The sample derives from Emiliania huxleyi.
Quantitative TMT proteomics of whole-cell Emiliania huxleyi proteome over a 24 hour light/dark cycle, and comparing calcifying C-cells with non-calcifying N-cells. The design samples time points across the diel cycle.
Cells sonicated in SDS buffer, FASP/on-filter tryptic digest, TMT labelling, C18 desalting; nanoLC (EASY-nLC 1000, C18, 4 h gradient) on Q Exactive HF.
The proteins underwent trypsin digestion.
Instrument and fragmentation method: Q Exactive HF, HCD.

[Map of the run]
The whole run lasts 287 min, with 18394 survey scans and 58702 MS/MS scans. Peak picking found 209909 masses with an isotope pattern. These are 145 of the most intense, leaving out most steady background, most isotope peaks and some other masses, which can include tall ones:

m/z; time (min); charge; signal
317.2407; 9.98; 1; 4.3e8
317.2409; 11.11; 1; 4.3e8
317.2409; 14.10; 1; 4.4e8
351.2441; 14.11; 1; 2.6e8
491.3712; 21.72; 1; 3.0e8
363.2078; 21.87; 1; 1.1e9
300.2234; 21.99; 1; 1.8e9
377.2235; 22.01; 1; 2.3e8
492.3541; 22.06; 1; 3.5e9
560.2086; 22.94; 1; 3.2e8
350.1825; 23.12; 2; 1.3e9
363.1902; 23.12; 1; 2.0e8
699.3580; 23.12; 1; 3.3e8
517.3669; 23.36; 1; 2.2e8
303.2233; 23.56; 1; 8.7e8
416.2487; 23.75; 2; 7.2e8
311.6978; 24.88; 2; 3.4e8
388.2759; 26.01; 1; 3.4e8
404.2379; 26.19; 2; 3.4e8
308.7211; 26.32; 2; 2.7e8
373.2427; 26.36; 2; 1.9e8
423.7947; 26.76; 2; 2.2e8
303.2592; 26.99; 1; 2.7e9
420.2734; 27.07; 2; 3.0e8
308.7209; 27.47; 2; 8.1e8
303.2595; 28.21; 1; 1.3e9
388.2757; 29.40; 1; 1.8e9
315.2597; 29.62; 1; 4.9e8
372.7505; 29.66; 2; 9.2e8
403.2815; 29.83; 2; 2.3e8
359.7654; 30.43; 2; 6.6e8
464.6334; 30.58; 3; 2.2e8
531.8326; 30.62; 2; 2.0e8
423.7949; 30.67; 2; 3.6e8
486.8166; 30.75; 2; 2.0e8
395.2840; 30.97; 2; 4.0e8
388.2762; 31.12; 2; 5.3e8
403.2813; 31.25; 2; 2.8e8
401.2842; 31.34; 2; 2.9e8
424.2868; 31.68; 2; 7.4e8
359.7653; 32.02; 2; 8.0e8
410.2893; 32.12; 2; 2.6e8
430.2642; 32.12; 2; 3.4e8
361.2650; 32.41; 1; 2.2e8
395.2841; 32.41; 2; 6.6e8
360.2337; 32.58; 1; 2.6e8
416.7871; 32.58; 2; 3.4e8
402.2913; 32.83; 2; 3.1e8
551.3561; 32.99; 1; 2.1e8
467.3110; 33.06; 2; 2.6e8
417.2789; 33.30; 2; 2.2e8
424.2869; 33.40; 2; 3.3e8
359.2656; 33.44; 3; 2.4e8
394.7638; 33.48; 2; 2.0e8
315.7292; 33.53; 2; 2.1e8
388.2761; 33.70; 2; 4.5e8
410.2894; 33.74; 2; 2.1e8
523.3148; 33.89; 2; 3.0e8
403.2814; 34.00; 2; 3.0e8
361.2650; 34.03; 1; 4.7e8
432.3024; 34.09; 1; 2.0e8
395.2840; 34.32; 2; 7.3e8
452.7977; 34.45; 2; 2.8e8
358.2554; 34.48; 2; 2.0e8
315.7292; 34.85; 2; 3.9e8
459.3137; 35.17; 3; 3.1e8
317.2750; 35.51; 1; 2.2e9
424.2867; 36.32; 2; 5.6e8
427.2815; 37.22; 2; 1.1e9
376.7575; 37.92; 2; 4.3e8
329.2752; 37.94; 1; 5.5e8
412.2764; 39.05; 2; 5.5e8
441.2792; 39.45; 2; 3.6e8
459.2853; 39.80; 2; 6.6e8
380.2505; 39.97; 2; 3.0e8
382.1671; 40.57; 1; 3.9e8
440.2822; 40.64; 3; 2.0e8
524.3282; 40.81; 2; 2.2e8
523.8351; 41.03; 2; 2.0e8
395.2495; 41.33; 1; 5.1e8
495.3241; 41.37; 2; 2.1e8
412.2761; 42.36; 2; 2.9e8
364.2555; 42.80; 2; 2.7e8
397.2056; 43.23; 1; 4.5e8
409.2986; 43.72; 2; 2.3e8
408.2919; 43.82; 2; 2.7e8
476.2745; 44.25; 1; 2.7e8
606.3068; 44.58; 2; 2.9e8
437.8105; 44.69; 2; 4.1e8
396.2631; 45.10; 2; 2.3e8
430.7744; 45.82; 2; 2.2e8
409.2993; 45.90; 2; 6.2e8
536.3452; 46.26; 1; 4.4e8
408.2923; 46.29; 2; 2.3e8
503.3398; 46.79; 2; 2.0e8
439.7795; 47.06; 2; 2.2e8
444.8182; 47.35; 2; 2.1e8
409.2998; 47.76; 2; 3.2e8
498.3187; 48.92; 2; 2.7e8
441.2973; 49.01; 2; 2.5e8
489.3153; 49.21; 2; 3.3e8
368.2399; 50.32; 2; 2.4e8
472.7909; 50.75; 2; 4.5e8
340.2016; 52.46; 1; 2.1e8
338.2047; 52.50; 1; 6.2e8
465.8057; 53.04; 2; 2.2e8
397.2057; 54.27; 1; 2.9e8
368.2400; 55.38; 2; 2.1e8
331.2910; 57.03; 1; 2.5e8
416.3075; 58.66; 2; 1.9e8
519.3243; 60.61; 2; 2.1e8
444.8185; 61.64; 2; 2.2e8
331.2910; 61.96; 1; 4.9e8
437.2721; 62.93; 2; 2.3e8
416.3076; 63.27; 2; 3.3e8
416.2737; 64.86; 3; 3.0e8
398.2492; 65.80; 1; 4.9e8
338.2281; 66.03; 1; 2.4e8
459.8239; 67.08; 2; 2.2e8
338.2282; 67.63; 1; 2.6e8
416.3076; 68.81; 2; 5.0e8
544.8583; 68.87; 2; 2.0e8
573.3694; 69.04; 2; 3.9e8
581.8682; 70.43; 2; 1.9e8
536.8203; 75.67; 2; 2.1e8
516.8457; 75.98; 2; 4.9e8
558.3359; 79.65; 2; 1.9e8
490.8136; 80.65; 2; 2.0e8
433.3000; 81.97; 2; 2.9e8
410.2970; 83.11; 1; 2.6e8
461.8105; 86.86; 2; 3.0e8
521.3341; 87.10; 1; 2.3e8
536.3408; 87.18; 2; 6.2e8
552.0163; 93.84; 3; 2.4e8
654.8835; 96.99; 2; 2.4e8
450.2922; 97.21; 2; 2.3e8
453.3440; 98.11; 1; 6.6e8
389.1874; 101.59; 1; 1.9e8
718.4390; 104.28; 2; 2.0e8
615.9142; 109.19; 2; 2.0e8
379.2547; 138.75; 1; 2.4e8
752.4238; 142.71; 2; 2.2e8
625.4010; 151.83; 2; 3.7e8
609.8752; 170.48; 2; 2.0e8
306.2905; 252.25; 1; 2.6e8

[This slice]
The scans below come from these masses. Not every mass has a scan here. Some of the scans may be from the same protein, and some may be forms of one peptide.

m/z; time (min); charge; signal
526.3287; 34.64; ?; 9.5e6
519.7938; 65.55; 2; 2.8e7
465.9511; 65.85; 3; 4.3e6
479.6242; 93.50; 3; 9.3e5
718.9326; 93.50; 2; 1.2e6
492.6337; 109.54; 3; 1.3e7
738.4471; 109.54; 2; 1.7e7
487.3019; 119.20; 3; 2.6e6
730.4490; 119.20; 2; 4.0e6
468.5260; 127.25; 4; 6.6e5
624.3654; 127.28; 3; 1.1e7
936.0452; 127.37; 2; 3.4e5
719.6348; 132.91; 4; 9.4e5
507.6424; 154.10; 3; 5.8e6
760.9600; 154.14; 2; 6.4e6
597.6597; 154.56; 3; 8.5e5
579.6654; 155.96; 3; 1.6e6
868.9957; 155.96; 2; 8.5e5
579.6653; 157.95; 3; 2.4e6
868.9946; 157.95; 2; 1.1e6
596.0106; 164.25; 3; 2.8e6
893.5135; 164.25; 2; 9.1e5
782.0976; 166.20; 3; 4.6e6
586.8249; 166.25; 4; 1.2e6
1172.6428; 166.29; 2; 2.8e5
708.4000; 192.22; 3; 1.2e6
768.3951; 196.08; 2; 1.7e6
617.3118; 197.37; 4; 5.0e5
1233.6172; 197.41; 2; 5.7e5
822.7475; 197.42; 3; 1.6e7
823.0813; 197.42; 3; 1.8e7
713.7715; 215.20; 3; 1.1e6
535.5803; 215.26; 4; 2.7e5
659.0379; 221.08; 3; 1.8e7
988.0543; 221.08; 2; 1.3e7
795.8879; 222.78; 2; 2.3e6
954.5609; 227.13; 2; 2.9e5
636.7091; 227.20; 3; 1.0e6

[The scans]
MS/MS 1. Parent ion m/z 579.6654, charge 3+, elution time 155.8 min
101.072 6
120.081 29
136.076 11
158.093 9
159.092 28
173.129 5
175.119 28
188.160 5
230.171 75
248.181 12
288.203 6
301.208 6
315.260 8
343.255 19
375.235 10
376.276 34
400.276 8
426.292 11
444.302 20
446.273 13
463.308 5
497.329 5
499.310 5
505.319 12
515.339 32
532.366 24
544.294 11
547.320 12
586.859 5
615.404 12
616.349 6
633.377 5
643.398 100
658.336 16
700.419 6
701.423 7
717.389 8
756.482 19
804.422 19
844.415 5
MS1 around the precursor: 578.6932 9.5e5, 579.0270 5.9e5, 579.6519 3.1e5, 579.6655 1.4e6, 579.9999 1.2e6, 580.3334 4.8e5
Best match: (tmt)-LTAQIISSM(ox)TASLR, 99%
From: Tubulin alpha chain (EMIHUDRAFT_415405, R1F1W5)
Ions assigned:
175.119	y1+
288.203	y2+
375.235	y3+
446.273	y4+
547.320	y5+
343.255	b1+
444.302	b2+
515.339	b3+
643.398	b4+
756.482	b5+
158.093	y1-NH3+
717.389	y7-CH4SO+
804.422	y8-CH4SO+
426.292	b2-H2O+
497.329	b3-H2O+
315.260	a1+
615.404	a4+
101.072	immonium Q
230.171	tag ion

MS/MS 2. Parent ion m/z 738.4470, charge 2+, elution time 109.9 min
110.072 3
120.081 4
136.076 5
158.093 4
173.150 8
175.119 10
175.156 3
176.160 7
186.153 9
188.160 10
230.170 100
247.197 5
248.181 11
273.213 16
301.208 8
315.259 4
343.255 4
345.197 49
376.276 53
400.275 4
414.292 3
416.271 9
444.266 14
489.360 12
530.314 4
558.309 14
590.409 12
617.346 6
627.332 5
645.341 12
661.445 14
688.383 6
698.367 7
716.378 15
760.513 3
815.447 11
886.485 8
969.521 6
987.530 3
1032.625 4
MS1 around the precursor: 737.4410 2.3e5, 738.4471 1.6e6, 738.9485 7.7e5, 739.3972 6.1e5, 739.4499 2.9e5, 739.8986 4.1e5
Best match: (tmt)-DVNSAVATIK(tmt), 99%
From: Tubulin alpha chain (EMIHUDRAFT_415405, R1F1W5)
Ions assigned:
376.276	y1+
489.360	y2+
590.409	y3+
661.445	y4+
760.513	y5+
1032.625	y8+
345.197	b1+
444.266	b2+
558.309	b3+
645.341	b4+
716.378	b5+
815.447	b6+
886.485	b7+
987.530	b8+
627.332	b4-H2O+
698.367	b5-H2O+
969.521	b8-H2O+
530.314	a3+
617.346	a4+
688.383	a5+
230.170	tag ion

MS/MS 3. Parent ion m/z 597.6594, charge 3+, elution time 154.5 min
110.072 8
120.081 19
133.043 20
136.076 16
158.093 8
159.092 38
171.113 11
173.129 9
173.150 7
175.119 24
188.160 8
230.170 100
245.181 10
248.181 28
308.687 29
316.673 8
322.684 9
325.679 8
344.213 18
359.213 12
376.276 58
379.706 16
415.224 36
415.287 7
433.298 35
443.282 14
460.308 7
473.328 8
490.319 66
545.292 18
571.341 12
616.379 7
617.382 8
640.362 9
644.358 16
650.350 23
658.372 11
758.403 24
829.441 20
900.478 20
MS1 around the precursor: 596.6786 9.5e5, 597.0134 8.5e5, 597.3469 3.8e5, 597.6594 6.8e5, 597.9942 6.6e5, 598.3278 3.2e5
Best match: (tmt)-EWVNAALGAC(cam)GGK(tmt), 99%
From: Alanine--tRNA ligase (EHUX00137_LOCUS12510, A0A7S3S2L6)
Ions assigned:
376.276	y1+
433.298	y2+
490.319	y3+
650.350	y4+
325.679	y4++
359.213	b1+
545.292	b2+
644.358	b3+
758.403	b4+
829.441	b5+
900.478	b6+
415.287	y2-H2O+
171.113	int. LG
133.043	immonium C(cam)
159.092	immonium W
230.170	tag ion

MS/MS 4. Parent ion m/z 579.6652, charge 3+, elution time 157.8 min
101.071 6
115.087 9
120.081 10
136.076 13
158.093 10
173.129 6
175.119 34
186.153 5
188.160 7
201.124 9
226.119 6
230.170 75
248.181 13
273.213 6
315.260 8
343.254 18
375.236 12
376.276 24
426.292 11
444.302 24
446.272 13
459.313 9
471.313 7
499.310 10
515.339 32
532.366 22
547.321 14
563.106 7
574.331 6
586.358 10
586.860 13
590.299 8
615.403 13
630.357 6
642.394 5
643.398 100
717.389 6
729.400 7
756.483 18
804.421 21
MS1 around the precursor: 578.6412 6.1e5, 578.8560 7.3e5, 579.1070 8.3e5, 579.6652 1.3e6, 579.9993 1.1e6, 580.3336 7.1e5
The same precursor as scan 1, but 2 min later. The peaks in common include scan 1's b2+, b3+, b4+, b5+, y1+, y3+, y4+ and y5+.
Best match: (tmt)-LTAQIISSM(ox)TASLR, 99%
From: Tubulin alpha chain (EMIHUDRAFT_415405, R1F1W5)
Ions assigned:
175.119	y1+
375.236	y3+
446.272	y4+
547.321	y5+
343.254	b1+
444.302	b2+
515.339	b3+
643.398	b4+
756.483	b5+
158.093	y1-NH3+
630.357	y6-CH4SO+
717.389	y7-CH4SO+
804.421	y8-CH4SO+
426.292	b2-H2O+
315.260	a1+
615.403	a4+
173.129	int. IS-CO
201.124	int. IS
101.071	immonium Q
230.170	tag ion

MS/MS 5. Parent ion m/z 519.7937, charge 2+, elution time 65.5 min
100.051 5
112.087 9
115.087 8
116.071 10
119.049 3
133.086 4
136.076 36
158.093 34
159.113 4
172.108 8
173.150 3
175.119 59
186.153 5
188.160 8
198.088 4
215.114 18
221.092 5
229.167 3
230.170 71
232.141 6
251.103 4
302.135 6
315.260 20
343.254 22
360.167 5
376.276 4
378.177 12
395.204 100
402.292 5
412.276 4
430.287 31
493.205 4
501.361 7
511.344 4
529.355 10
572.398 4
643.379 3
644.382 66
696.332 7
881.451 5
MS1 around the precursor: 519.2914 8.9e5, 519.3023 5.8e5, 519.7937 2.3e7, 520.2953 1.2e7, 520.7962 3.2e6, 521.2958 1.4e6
Best match: (tmt)-LSVDYGR, 99%
From: Tubulin alpha chain (EMIHUDRAFT_415405, R1F1W5)
Ions assigned:
175.119	y1+
232.141	y2+
395.204	y3+
696.332	y6+
343.254	b1+
430.287	b2+
529.355	b3+
644.382	b4+
158.093	y1-NH3+
215.114	y2-NH3+
378.177	y3-NH3+
493.205	y4-NH3+
412.276	b2-H2O+
511.344	b3-H2O+
315.260	a1+
402.292	a2+
501.361	a3+
221.092	int. YG
302.135	int. SVD
112.087	immonium R-NH3
136.076	immonium Y
230.170	tag ion

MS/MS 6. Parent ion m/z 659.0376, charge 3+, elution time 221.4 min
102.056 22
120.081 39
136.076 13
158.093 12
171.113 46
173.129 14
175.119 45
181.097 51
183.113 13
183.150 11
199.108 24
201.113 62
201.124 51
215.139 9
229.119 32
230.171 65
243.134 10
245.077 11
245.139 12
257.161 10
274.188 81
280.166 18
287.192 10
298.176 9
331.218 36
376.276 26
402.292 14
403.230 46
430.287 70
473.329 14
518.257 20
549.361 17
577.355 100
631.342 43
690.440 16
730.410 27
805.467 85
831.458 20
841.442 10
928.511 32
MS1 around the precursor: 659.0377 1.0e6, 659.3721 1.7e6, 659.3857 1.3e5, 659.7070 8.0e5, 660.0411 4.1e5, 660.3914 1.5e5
Best match: (tmt)-TVFIDLEPTVIDEVR, 99%
From: Tubulin alpha chain (EMIHUDRAFT_415405, R1F1W5)
Ions assigned:
175.119	y1+
274.188	y2+
403.230	y3+
518.257	y4+
631.342	y5+
730.410	y6+
831.458	y7+
928.511	y8+
331.218	b1+
430.287	b2+
577.355	b3+
690.440	b4+
805.467	b5+
158.093	y1-NH3+
257.161	y2-NH3+
402.292	a2+
549.361	a3+
171.113	int. PT-CO
173.129	int. TV-CO
181.097	int. PT-H2O
183.113	int. TV-H2O
199.108	int. PT
201.124	int. TV
215.139	int. LE-CO
229.119	int. ID
243.134	int. LE
245.077	int. DE
280.166	int. PTV-H2O
298.176	int. PTV
102.056	immonium E
120.081	immonium F
230.171	tag ion

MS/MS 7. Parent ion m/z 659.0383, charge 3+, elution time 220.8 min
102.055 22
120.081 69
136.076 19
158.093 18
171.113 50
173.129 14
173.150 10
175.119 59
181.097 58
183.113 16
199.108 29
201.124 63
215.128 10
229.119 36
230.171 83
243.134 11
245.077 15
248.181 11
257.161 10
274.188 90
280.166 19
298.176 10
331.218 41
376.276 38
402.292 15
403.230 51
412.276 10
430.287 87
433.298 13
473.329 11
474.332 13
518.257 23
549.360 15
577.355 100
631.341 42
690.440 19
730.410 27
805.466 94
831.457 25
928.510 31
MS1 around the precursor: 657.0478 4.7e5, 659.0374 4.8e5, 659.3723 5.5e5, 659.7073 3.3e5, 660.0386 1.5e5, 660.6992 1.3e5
Same precursor as scan 6. The peaks in common include that scan's y1+, y2+, y3+, y4+, y5+, y6+, y7+ and y8+.
Best match: (tmt)-TVFIDLEPTVIDEVR, 99%
From: Tubulin alpha chain (EMIHUDRAFT_415405, R1F1W5)
Ions assigned:
175.119	y1+
274.188	y2+
403.230	y3+
518.257	y4+
631.341	y5+
730.410	y6+
831.457	y7+
928.510	y8+
331.218	b1+
430.287	b2+
577.355	b3+
690.440	b4+
805.466	b5+
158.093	y1-NH3+
257.161	y2-NH3+
412.276	b2-H2O+
402.292	a2+
549.360	a3+
171.113	int. PT-CO
173.129	int. TV-CO
181.097	int. PT-H2O
183.113	int. TV-H2O
199.108	int. PT
201.124	int. TV
229.119	int. ID
243.134	int. LE
245.077	int. DE
280.166	int. PTV-H2O
298.176	int. PTV
102.055	immonium E
120.081	immonium F
230.171	tag ion

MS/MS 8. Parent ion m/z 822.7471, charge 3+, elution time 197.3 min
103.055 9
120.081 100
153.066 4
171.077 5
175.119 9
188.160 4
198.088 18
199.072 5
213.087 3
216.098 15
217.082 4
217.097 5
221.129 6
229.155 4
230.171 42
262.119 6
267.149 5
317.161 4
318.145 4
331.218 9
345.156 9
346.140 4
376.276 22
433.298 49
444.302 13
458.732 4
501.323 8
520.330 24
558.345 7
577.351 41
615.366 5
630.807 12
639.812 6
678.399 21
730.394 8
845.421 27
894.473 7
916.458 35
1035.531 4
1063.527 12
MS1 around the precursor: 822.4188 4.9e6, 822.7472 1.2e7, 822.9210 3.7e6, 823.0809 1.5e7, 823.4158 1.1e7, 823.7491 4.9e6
Best match: (tmt)-TIGGGDDAFNTFFSETGSGK(tmt), 99%
From: Tubulin alpha chain (EMIHUDRAFT_415405, R1F1W5)
Ions assigned:
376.276	y1+
433.298	y2+
520.330	y3+
577.351	y4+
678.399	y5+
894.473	y7+
331.218	b1+
444.302	b2+
501.323	b3+
558.345	b4+
615.366	b5+
730.394	b6+
845.421	b7+
916.458	b8+
1063.527	b9+
1035.531	a9+
198.088	int. NT-H2O
199.072	int. SE-H2O
216.098	int. NT
217.082	int. SE
262.119	int. FN
120.081	immonium F
230.171	tag ion

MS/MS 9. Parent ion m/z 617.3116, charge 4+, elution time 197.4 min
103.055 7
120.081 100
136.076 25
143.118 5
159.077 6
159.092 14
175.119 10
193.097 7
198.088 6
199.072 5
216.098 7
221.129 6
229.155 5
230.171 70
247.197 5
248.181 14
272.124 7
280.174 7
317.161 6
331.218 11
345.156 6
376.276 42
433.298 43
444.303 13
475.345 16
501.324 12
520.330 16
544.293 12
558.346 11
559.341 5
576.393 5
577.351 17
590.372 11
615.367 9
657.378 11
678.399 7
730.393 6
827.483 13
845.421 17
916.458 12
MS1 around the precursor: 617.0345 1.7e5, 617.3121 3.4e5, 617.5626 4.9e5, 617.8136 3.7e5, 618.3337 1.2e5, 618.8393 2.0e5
The same neutral mass as scan 8, at another charge and at about the same time. The peaks in common include scan 8's b6+, b7+, b8+, y1+, y2+, y3+, y4+ and y5+.
Best match: (tmt)-TIGGGDDAFNTFFSETGSGK(tmt), 99%
From: Tubulin alpha chain (EMIHUDRAFT_415405, R1F1W5)
Ions assigned:
376.276	y1+
433.298	y2+
520.330	y3+
577.351	y4+
678.399	y5+
331.218	b1+
444.303	b2+
501.324	b3+
558.346	b4+
615.367	b5+
730.393	b6+
845.421	b7+
916.458	b8+
559.341	y4-H2O+
280.174	y4-H2O++
159.077	int. TG
198.088	int. NT-H2O
216.098	int. NT
120.081	immonium F
230.171	tag ion
Probably co-isolated: (tmt)-ANELLGIGYVDK(tmt)V, 3+, precursor 617.03. Ions: y2+ 475.345, b3+ 544.293, y3+ 590.372, b4+ 657.378, b6+ 827.483

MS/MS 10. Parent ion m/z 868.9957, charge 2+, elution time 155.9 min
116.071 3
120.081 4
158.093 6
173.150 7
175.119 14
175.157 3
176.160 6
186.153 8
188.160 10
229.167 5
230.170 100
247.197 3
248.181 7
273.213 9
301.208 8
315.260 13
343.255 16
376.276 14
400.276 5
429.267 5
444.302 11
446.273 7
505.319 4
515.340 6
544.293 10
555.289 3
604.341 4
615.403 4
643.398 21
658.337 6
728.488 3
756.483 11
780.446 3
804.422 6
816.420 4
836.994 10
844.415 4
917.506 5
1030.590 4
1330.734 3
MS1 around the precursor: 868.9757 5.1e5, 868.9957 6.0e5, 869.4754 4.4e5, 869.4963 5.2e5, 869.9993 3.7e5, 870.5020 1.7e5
Same neutral mass as scan 1, in a different charge state and at about the same time. The peaks in common include that scan's b1+, b2+, b3+, b4+, b5+, y1+ and y4+.
Best match: (tmt)-LTAQIISSM(ox)TASLR, 99%
From: Tubulin alpha chain (EMIHUDRAFT_415405, R1F1W5)
Ions assigned:
175.119	y1+
446.273	y4+
343.255	b1+
444.302	b2+
515.340	b3+
643.398	b4+
756.483	b5+
158.093	y1-NH3+
804.422	y8-CH4SO+
917.506	y9-CH4SO+
1030.590	y10-CH4SO+
1330.734	y13-CH4SO+
315.260	a1+
615.403	a4+
728.488	a5+
836.994	precursor-CH4SO++
230.170	tag ion
Probably co-isolated: (tmt)-AQDNWIFQEK(tmt), 2+, precursor 868.97. Ions: y1+ 376.276, b2+ 429.267, y2+ 505.319, b3+ 544.293, b4+ 658.337, y4+ 780.446, b5+ 844.415

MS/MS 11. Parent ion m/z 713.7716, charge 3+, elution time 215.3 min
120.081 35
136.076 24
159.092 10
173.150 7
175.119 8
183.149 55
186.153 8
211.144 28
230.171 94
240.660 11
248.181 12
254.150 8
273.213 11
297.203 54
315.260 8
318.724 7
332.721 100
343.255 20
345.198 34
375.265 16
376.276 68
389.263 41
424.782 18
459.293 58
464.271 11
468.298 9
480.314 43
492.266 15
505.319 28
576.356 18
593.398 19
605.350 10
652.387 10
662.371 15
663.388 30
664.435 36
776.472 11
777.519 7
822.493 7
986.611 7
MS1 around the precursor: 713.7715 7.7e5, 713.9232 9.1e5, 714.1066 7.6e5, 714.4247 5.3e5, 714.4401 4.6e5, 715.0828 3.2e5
Best match: (tmt)-IHLAIASFAPIISAEK(tmt), 99%
From: Tubulin alpha chain (EMIHUDRAFT_415405, R1F1W5)
Ions assigned:
376.276	y1+
505.319	y2+
576.356	y3+
663.388	y4+
776.472	y5+
986.611	y7+
343.255	b1+
480.314	b2+
240.660	b2++
593.398	b3+
297.203	b3++
664.435	b4+
332.721	b4++
777.519	b5+
389.263	b5++
424.782	b6++
468.298	b7++
459.293	b7-H2O++
315.260	a1+
183.149	int. PI-CO
211.144	int. PI
120.081	immonium F
230.171	tag ion

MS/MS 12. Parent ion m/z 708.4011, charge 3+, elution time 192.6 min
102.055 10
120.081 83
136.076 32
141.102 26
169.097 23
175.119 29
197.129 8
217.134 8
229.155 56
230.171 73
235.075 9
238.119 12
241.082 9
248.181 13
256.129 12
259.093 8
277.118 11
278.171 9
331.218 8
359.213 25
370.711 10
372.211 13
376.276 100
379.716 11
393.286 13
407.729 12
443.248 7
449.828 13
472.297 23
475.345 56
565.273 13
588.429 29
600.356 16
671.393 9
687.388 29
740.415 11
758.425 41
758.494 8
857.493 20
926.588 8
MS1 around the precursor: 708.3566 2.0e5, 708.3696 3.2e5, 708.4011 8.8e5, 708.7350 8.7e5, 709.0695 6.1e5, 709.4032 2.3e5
Best match: (tmt)-EITNAVFEPASM(ox)LVK(tmt), 98%
From: Tubulin alpha chain (EMIHUDRAFT_415405, R1F1W5)
Ions assigned:
376.276	y1+
475.345	y2+
588.429	y3+
359.213	b1+
472.297	b2+
687.388	b4+
758.425	b5+
857.493	b6+
758.494	y5-CH4SO+
926.588	y7-CH4SO+
740.415	b5-H2O+
331.218	a1+
141.102	int. PA-CO
169.097	int. PA
235.075	int. SM(ox)
238.119	int. PAS-H2O
256.129	int. PAS
277.118	int. FE
102.055	immonium E
120.081	immonium F
230.171	tag ion

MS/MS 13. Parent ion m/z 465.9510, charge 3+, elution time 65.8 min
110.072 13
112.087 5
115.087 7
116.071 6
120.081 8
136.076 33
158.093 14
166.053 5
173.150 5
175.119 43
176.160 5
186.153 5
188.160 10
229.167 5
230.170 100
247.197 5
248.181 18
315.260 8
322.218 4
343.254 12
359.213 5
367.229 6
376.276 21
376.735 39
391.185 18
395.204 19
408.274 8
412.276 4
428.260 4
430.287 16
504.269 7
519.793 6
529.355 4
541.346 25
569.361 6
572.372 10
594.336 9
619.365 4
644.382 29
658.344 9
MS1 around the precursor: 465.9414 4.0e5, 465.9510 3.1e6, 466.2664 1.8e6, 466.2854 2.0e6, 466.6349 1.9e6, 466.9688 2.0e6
Against scan 5, this peptide measures about 357.26 Da heavier. Recurring here: that scan's b1+, b2+, b3+ and b4+.
Best match: (tmt)-LSVDYGRK(tmt), 98%
From: Tubulin alpha chain (EMIHUDRAFT_415405, R1F1W5)
Ions assigned:
376.276	y1+
376.735	y4++
343.254	b1+
430.287	b2+
529.355	b3+
644.382	b4+
572.372	y3-NH3+
412.276	b2-H2O+
315.260	a1+
112.087	immonium R-NH3
136.076	immonium Y
230.170	tag ion

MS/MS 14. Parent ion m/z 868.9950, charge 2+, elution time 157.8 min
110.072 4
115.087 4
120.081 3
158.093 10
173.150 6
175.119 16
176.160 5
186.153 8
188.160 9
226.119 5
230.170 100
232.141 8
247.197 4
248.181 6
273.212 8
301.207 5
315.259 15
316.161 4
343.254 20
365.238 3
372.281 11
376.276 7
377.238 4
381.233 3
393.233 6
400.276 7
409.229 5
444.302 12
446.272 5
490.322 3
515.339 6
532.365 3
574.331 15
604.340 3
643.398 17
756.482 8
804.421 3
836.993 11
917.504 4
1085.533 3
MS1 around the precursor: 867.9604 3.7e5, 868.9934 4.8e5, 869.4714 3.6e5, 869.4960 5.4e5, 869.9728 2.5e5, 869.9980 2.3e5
Same neutral mass as scan 1, at another charge, but 2 min later. The peaks in common include that scan's b1+, b2+, b3+, b4+, b5+, y1+ and y4+.
Best match: (tmt)-LTAQIISSM(ox)TASLR, 99%
From: Tubulin alpha chain (EMIHUDRAFT_415405, R1F1W5)
Ions assigned:
175.119	y1+
446.272	y4+
343.254	b1+
444.302	b2+
515.339	b3+
643.398	b4+
756.482	b5+
158.093	y1-NH3+
804.421	y8-CH4SO+
917.504	y9-CH4SO+
315.259	a1+
836.993	precursor-CH4SO++
230.170	tag ion

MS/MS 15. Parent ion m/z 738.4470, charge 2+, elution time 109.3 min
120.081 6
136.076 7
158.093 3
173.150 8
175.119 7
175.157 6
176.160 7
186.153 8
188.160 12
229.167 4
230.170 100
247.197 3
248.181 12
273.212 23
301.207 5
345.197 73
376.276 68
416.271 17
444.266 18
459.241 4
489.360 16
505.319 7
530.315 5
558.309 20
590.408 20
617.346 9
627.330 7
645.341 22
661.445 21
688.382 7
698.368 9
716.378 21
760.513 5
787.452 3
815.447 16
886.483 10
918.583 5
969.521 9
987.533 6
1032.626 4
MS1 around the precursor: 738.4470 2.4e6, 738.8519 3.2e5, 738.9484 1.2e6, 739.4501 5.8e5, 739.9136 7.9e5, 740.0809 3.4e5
The same precursor as scan 2. Recurring here: scan 2's b7+, b8+, y1+, y2+, y3+, y4+, y5+ and y8+.
Best match: (tmt)-DVNSAVATIK(tmt), 99%
From: Tubulin alpha chain (EMIHUDRAFT_415405, R1F1W5)
Ions assigned:
376.276	y1+
489.360	y2+
590.408	y3+
661.445	y4+
760.513	y5+
918.583	y7+
1032.626	y8+
345.197	b1+
444.266	b2+
558.309	b3+
645.341	b4+
716.378	b5+
815.447	b6+
886.483	b7+
987.533	b8+
627.330	b4-H2O+
698.368	b5-H2O+
969.521	b8-H2O+
530.315	a3+
617.346	a4+
688.382	a5+
787.452	a6+
230.170	tag ion

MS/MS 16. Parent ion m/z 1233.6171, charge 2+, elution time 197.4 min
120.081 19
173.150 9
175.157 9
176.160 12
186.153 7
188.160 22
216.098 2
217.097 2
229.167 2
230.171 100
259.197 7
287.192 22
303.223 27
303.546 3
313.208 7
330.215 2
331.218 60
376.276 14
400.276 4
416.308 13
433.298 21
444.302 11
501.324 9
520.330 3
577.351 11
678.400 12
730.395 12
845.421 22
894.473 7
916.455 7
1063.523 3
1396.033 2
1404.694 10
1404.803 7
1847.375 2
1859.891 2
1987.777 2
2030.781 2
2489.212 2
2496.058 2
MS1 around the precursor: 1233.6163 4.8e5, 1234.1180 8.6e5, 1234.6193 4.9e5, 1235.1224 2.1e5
The same neutral mass as scan 8, in a different charge state and at about the same time. Recurring here: that scan's b8+, b9+, y1+, y2+, y3+, y4+, y5+ and y7+.
Best match: (tmt)-TIGGGDDAFNTFFSETGSGK(tmt), 99%
From: Tubulin alpha chain (EMIHUDRAFT_415405, R1F1W5)
Ions assigned:
376.276	y1+
433.298	y2+
520.330	y3+
577.351	y4+
678.400	y5+
894.473	y7+
331.218	b1+
444.302	b2+
501.324	b3+
730.395	b6+
845.421	b7+
916.455	b8+
1063.523	b9+
303.223	a1+
416.308	a2+
216.098	int. NT
120.081	immonium F
230.171	tag ion

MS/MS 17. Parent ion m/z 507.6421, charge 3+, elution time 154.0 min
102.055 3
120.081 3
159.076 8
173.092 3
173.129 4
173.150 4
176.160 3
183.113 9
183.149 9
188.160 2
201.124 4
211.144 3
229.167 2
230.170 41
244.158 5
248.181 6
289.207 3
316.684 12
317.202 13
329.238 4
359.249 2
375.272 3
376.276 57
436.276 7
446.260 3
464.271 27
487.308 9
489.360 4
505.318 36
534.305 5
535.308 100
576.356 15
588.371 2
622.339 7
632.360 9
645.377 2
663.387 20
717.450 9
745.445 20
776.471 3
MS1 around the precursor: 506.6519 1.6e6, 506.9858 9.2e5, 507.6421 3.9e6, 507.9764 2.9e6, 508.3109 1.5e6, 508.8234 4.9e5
Against scan 11, the neutral mass is about 618.39 Da lighter. The peaks in common include that scan's y1+, y2+, y3+, y4+ and y5+.
Best match: (tmt)-SFAPIISAEK(tmt), 99%
From: Tubulin alpha chain (EMIHUDRAFT_415405, R1F1W5)
Ions assigned:
376.276	y1+
505.318	y2+
576.356	y3+
663.387	y4+
776.471	y5+
317.202	b1+
464.271	b2+
535.308	b3+
632.360	b4+
745.445	b5+
359.249	y1-NH3+
487.308	y2-H2O+
244.158	y2-H2O++
645.377	y4-H2O+
446.260	b2-H2O+
289.207	a1+
436.276	a2+
717.450	a5+
159.076	int. SA
173.129	int. IS-CO
183.113	int. IS-H2O
183.149	int. PI-CO
201.124	int. IS
211.144	int. PI
102.055	immonium E
120.081	immonium F
230.170	tag ion

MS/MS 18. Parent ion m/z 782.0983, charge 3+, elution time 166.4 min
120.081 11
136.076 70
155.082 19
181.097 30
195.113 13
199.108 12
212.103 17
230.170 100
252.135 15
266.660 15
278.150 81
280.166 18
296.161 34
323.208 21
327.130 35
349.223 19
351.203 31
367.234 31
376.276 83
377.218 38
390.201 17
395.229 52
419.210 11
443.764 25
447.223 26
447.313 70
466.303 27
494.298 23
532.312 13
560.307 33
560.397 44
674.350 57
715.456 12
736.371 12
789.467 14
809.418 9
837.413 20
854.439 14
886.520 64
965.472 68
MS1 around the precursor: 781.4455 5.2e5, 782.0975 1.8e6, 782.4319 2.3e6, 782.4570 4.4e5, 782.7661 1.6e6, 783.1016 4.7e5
Best match: (tmt)-C(cam)GINYQPPTVVPGGDLAK(tmt), 99%
From: Tubulin alpha chain (EMIHUDRAFT_415405, R1F1W5)
Ions assigned:
376.276	y1+
447.313	y2+
560.397	y3+
789.467	y6+
886.520	y7+
443.764	y7++
390.201	b1+
447.223	b2+
560.307	b3+
674.350	b4+
837.413	b5+
965.472	b6+
532.312	a3+
809.418	a5+
155.082	int. PG
181.097	int. PT-H2O
195.113	int. PP
199.108	int. PT
212.103	int. PGG
278.150	int. PPT-H2O
296.161	int. PPT
327.130	int. PGGD
395.229	int. PPTV
494.298	int. PPTVV
136.076	immonium Y
230.170	tag ion

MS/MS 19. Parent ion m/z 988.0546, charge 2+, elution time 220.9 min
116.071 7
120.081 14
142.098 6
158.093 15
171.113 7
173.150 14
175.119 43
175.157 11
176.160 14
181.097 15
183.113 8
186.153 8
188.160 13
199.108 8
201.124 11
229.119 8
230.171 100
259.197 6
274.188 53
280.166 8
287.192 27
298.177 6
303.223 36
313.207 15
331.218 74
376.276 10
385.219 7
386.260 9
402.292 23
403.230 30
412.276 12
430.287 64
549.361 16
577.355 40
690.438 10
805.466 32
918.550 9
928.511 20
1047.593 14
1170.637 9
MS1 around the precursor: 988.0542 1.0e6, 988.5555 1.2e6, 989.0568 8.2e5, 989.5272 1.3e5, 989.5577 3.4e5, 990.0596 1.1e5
The same neutral mass as scan 7, in a different charge state and at about the same time. Recurring here: scan 7's b2+, b3+, b4+, b5+, y1+, y2+, y3+ and y8+.
Best match: (tmt)-TVFIDLEPTVIDEVR, 99%
From: Tubulin alpha chain (EMIHUDRAFT_415405, R1F1W5)
Ions assigned:
175.119	y1+
274.188	y2+
403.230	y3+
928.511	y8+
1170.637	y10+
331.218	b1+
430.287	b2+
577.355	b3+
690.438	b4+
805.466	b5+
918.550	b6+
1047.593	b7+
158.093	y1-NH3+
385.219	y3-H2O+
412.276	b2-H2O+
303.223	a1+
402.292	a2+
549.361	a3+
171.113	int. PT-CO
181.097	int. PT-H2O
183.113	int. TV-H2O
199.108	int. PT
201.124	int. TV
229.119	int. ID
280.166	int. PTV-H2O
298.177	int. PTV
120.081	immonium F
230.171	tag ion

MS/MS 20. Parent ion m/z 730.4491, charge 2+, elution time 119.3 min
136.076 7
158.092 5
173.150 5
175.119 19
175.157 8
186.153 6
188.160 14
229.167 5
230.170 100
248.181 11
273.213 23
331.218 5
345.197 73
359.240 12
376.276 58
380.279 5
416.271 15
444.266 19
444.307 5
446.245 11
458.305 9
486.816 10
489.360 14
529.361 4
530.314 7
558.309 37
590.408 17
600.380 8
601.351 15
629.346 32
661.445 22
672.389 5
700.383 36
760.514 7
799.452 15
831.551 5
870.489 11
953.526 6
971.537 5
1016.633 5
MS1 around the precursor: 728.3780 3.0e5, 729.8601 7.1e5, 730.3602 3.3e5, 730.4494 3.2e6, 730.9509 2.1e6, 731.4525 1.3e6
Best match: (tmt)-DVNAAVATIK(tmt), 99%
From: a variant or close relative of Tubulin alpha chain (EMIHUDRAFT_415405, R1F1W5)
Ions assigned:
376.276	y1+
489.360	y2+
590.408	y3+
661.445	y4+
760.514	y5+
831.551	y6+
1016.633	y8+
345.197	b1+
444.266	b2+
558.309	b3+
629.346	b4+
700.383	b5+
799.452	b6+
870.489	b7+
971.537	b8+
953.526	b8-H2O+
530.314	a3+
601.351	a4+
672.389	a5+
230.170	tag ion

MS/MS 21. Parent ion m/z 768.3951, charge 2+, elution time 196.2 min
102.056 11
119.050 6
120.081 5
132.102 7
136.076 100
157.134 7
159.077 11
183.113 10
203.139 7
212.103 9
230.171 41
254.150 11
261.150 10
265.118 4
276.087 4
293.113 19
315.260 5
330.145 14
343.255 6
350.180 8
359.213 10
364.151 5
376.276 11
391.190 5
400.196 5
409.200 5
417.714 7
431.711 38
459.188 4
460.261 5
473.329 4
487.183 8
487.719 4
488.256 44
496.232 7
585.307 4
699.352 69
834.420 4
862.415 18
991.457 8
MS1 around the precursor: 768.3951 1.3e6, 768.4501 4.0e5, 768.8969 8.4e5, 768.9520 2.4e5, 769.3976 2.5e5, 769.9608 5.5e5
Best match: unknown

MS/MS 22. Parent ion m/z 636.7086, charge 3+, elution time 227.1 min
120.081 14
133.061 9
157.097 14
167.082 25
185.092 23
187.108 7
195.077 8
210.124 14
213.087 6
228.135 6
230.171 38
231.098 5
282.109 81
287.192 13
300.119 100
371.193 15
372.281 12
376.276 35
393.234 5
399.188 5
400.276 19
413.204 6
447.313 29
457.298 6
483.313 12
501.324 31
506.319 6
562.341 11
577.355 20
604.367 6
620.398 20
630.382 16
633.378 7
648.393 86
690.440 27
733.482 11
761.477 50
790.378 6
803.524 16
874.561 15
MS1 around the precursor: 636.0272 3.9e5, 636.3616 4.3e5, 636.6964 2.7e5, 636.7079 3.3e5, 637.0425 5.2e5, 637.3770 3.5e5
Best match: (tmt)-YLALLLETEADAK(tmt), 98%
From: Alanine--tRNA ligase (EHUX00137_LOCUS12510, A0A7S3S2L6)
Ions assigned:
376.276	y1+
447.313	y2+
562.341	y3+
633.378	y4+
393.234	b1+
506.319	b2+
577.355	b3+
690.440	b4+
803.524	b5+
230.171	tag ion

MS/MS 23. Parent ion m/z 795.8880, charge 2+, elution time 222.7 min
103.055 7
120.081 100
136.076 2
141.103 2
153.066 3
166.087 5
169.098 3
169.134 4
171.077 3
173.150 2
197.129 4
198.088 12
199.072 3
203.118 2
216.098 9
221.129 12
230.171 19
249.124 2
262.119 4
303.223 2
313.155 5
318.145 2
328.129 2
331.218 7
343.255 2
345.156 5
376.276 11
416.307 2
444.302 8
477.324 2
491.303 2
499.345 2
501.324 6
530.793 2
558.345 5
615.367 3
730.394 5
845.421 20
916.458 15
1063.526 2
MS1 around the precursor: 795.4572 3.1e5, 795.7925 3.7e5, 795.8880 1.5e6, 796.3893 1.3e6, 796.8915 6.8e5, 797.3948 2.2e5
Relative to scan 9, the neutral mass is about 875.46 Da lighter. Recurring here: that scan's b1+, b2+, b3+, b4+, b5+, b6+, b7+ and b8+.
Best match: (tmt)-TIGGGDDAFNTFF, 99%
From: Tubulin alpha chain (EMIHUDRAFT_415405, R1F1W5)
Ions assigned:
166.087	y1+
313.155	y2+
331.218	b1+
444.302	b2+
501.324	b3+
558.345	b4+
615.367	b5+
730.394	b6+
845.421	b7+
916.458	b8+
1063.526	b9+
303.223	a1+
416.307	a2+
198.088	int. NT-H2O
216.098	int. NT
221.129	int. TF-CO
249.124	int. TF
262.119	int. FN
120.081	immonium F
230.171	tag ion

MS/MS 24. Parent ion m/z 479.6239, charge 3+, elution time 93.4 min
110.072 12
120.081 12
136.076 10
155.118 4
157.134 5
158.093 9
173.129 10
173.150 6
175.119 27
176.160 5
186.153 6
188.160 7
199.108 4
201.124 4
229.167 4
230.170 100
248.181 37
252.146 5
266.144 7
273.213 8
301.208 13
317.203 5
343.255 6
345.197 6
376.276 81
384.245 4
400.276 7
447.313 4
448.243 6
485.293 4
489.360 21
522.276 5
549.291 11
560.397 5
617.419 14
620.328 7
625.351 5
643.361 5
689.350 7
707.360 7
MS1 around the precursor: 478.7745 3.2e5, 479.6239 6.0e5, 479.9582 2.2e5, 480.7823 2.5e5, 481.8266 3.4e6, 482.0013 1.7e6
Best match: (tmt)-AM(ox)TASIGALK(tmt), 99%
From: Alanine--tRNA ligase (EHUX00137_LOCUS12510, A0A7S3S2L6)
Ions assigned:
376.276	y1+
489.360	y2+
560.397	y3+
617.419	y4+
301.208	b1+
448.243	b2+
549.291	b3+
620.328	b4+
707.360	b5+
384.245	b2-CH4SO+
485.293	b3-CH4SO+
643.361	b5-CH4SO+
689.350	b5-H2O+
273.213	a1+
230.170	tag ion

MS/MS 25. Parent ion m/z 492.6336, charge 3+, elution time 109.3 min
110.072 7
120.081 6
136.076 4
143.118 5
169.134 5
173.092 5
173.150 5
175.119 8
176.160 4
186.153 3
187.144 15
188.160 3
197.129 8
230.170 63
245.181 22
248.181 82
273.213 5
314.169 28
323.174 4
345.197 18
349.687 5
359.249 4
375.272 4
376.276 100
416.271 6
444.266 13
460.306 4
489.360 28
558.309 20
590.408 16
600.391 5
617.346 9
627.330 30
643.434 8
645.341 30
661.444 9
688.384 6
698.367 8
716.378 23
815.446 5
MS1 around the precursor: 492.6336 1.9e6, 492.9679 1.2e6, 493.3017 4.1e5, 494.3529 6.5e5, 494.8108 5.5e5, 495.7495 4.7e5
Same neutral mass as scan 2, at another charge. The peaks in common include scan 2's b3+, b4+, b5+, b6+, y1+, y2+, y3+ and y4+.
Best match: (tmt)-DVNSAVATIK(tmt), 99%
From: Tubulin alpha chain (EMIHUDRAFT_415405, R1F1W5)
Ions assigned:
376.276	y1+
489.360	y2+
245.181	y2++
590.408	y3+
661.444	y4+
345.197	b1+
444.266	b2+
558.309	b3+
645.341	b4+
716.378	b5+
815.446	b6+
359.249	y1-NH3+
643.434	y4-H2O+
627.330	b4-H2O+
698.367	b5-H2O+
617.346	a4+
688.384	a5+
173.092	int. AT
230.170	tag ion

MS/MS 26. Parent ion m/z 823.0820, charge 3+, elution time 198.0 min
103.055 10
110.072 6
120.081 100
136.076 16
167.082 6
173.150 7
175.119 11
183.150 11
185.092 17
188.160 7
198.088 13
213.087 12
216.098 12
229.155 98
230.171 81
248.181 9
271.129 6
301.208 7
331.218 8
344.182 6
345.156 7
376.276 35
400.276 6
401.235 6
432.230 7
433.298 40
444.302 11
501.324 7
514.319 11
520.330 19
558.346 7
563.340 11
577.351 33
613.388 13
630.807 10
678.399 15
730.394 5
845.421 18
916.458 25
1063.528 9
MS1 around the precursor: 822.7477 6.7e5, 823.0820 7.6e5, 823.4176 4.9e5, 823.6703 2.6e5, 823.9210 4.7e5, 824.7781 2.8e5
Best match: (tmt)-TIGGGDDAFNTFFSETGSGK(tmt) with an M+1 precursor, 99%
From: Tubulin alpha chain (EMIHUDRAFT_415405, R1F1W5)
Ions assigned:
376.276	y1+
433.298	y2+
520.330	y3+
577.351	y4+
678.399	y5+
331.218	b1+
444.302	b2+
501.324	b3+
558.346	b4+
730.394	b6+
845.421	b7+
916.458	b8+
1063.528	b9+
198.088	int. NT-H2O
216.098	int. NT
120.081	immonium F
230.171	tag ion

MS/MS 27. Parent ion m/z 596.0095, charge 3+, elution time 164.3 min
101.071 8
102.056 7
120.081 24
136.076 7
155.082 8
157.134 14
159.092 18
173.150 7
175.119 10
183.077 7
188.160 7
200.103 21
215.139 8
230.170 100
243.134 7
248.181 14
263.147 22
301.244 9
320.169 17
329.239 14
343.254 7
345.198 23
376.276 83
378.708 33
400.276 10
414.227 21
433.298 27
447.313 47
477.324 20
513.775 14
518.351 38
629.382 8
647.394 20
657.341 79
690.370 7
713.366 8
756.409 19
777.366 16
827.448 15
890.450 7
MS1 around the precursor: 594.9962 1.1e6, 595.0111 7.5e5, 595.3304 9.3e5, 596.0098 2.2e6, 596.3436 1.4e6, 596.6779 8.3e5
Best match: (tmt)-DPTNVAQALEAAK(tmt), 99%
From: Alanine--tRNA ligase (EHUX00137_LOCUS12510, A0A7S3S2L6)
Ions assigned:
376.276	y1+
447.313	y2+
518.351	y3+
647.394	y4+
345.198	b1+
657.341	b4+
756.409	b5+
827.448	b6+
629.382	y4-H2O+
101.071	immonium Q
102.056	immonium E
230.170	tag ion

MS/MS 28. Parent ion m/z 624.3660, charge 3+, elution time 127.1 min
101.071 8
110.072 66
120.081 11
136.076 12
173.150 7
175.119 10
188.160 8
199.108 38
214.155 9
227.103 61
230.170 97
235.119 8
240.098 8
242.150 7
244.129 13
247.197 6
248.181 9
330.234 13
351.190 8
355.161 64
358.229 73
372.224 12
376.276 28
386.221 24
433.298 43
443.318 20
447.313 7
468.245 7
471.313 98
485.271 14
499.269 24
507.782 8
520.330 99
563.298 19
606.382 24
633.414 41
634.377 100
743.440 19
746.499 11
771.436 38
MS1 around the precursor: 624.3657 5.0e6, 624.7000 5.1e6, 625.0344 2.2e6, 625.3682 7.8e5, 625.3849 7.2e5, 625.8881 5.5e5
Best match: (tmt)-QLYHPEQLISGK(tmt), 99%
From: Tubulin alpha chain (EMIHUDRAFT_415405, R1F1W5)
Ions assigned:
376.276	y1+
433.298	y2+
520.330	y3+
633.414	y4+
746.499	y5+
358.229	b1+
471.313	b2+
634.377	b3+
771.436	b4+
386.221	b4++
499.269	b6++
563.298	b7++
330.234	a1+
443.318	a2+
606.382	a3+
743.440	a4+
199.108	int. PE-CO
214.155	int. QL-CO
227.103	int. PE
235.119	int. HP
242.150	int. QL
355.161	int. PEQ
468.245	int. PEQL
101.071	immonium Q
110.072	immonium H
136.076	immonium Y
230.170	tag ion

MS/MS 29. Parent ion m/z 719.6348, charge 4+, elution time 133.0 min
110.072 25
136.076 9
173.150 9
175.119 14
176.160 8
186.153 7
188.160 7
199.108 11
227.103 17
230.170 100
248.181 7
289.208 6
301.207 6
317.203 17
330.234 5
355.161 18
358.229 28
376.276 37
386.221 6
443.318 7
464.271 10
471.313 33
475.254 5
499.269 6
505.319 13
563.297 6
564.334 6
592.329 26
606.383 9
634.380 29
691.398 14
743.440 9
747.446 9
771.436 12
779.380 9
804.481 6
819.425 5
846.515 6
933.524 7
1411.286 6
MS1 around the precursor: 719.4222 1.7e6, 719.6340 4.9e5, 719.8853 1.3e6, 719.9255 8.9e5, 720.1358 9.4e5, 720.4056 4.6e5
Compared with scan 28, this peptide measures about 1004.43 Da heavier. The peaks in common include that scan's b1+, b2+, b3+, b4+, b4++, b6++ and b7++.
Best match: (tmt)-QLYHPEQLISGK(tmt)EDAANNYAR, 90%
From: Tubulin alpha chain (EMIHUDRAFT_415405, R1F1W5)
Ions assigned:
175.119	y1+
779.380	y7+
819.425	y13++
358.229	b1+
471.313	b2+
634.380	b3+
771.436	b4+
386.221	b4++
499.269	b6++
563.297	b7++
330.234	a1+
443.318	a2+
606.383	a3+
743.440	a4+
355.161	int. PEQ
110.072	immonium H
136.076	immonium Y
230.170	tag ion

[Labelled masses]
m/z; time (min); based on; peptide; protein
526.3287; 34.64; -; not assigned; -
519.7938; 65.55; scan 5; (tmt)-LSVDYGR; Tubulin alpha chain (R1F1W5)
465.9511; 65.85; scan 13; (tmt)-LSVDYGRK(tmt); Tubulin alpha chain (R1F1W5)
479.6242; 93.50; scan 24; (tmt)-AM(ox)TASIGALK(tmt); Alanine--tRNA ligase (A0A7S3S2L6)
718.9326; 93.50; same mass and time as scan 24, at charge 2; (tmt)-AM(ox)TASIGALK(tmt); Alanine--tRNA ligase (A0A7S3S2L6)
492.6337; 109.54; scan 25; (tmt)-DVNSAVATIK(tmt); Tubulin alpha chain (R1F1W5)
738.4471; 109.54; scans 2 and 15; (tmt)-DVNSAVATIK(tmt); Tubulin alpha chain (R1F1W5)
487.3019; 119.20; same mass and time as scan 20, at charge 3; (tmt)-DVNAAVATIK(tmt); a variant or close relative of Tubulin alpha chain (R1F1W5)
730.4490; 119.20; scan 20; (tmt)-DVNAAVATIK(tmt); a variant or close relative of Tubulin alpha chain (R1F1W5)
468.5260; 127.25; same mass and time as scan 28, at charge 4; (tmt)-QLYHPEQLISGK(tmt); Tubulin alpha chain (R1F1W5)
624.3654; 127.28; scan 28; (tmt)-QLYHPEQLISGK(tmt); Tubulin alpha chain (R1F1W5)
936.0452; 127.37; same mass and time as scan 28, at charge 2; (tmt)-QLYHPEQLISGK(tmt); Tubulin alpha chain (R1F1W5)
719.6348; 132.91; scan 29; (tmt)-QLYHPEQLISGK(tmt)EDAANNYAR; Tubulin alpha chain (R1F1W5)
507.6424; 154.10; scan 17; (tmt)-SFAPIISAEK(tmt); Tubulin alpha chain (R1F1W5)
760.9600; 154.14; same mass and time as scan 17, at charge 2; (tmt)-SFAPIISAEK(tmt); Tubulin alpha chain (R1F1W5)
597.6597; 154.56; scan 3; (tmt)-EWVNAALGAC(cam)GGK(tmt); Alanine--tRNA ligase (A0A7S3S2L6)
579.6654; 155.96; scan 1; (tmt)-LTAQIISSM(ox)TASLR; Tubulin alpha chain (R1F1W5)
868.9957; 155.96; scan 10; (tmt)-LTAQIISSM(ox)TASLR; Tubulin alpha chain (R1F1W5)
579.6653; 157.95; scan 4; (tmt)-LTAQIISSM(ox)TASLR; Tubulin alpha chain (R1F1W5)
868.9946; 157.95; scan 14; (tmt)-LTAQIISSM(ox)TASLR; Tubulin alpha chain (R1F1W5)
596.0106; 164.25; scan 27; (tmt)-DPTNVAQALEAAK(tmt); Alanine--tRNA ligase (A0A7S3S2L6)
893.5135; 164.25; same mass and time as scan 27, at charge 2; (tmt)-DPTNVAQALEAAK(tmt); Alanine--tRNA ligase (A0A7S3S2L6)
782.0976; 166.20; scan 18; (tmt)-C(cam)GINYQPPTVVPGGDLAK(tmt); Tubulin alpha chain (R1F1W5)
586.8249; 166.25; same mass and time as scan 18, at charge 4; (tmt)-C(cam)GINYQPPTVVPGGDLAK(tmt); Tubulin alpha chain (R1F1W5)
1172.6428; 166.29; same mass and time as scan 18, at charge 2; (tmt)-C(cam)GINYQPPTVVPGGDLAK(tmt); Tubulin alpha chain (R1F1W5)
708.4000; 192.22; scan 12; (tmt)-EITNAVFEPASM(ox)LVK(tmt); Tubulin alpha chain (R1F1W5)
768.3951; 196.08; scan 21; not assigned; -
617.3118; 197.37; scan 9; (tmt)-TIGGGDDAFNTFFSETGSGK(tmt); Tubulin alpha chain (R1F1W5)
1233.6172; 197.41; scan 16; (tmt)-TIGGGDDAFNTFFSETGSGK(tmt); Tubulin alpha chain (R1F1W5)
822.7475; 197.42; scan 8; (tmt)-TIGGGDDAFNTFFSETGSGK(tmt); Tubulin alpha chain (R1F1W5)
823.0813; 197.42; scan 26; (tmt)-TIGGGDDAFNTFFSETGSGK(tmt) with an M+1 precursor; Tubulin alpha chain (R1F1W5)
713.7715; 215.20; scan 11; (tmt)-IHLAIASFAPIISAEK(tmt); Tubulin alpha chain (R1F1W5)
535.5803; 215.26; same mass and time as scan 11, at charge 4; (tmt)-IHLAIASFAPIISAEK(tmt); Tubulin alpha chain (R1F1W5)
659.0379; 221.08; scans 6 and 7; (tmt)-TVFIDLEPTVIDEVR; Tubulin alpha chain (R1F1W5)
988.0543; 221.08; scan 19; (tmt)-TVFIDLEPTVIDEVR; Tubulin alpha chain (R1F1W5)
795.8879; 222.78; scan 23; (tmt)-TIGGGDDAFNTFF; Tubulin alpha chain (R1F1W5)
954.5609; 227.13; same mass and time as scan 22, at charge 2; (tmt)-YLALLLETEADAK(tmt); Alanine--tRNA ligase (A0A7S3S2L6)
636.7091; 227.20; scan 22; (tmt)-YLALLLETEADAK(tmt); Alanine--tRNA ligase (A0A7S3S2L6)

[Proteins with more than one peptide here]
- Scans 1, 2, 4, 5, 6, 7, 8, 9, 10, 11, 12, 13, 14, 15, 16, 17, 18, 19, 20, 23, 25, 26, 28 and 29: 14 peptides of Tubulin alpha chain (EMIHUDRAFT_415405, R1F1W5) or of its close relatives.
- Scans 3, 22, 24 and 27: 4 peptides of Alanine--tRNA ligase (EHUX00137_LOCUS12510, A0A7S3S2L6). These scans cover residues 954-963, 997-1009, 1052-1064 and 1078-1090 of its 1098 residues.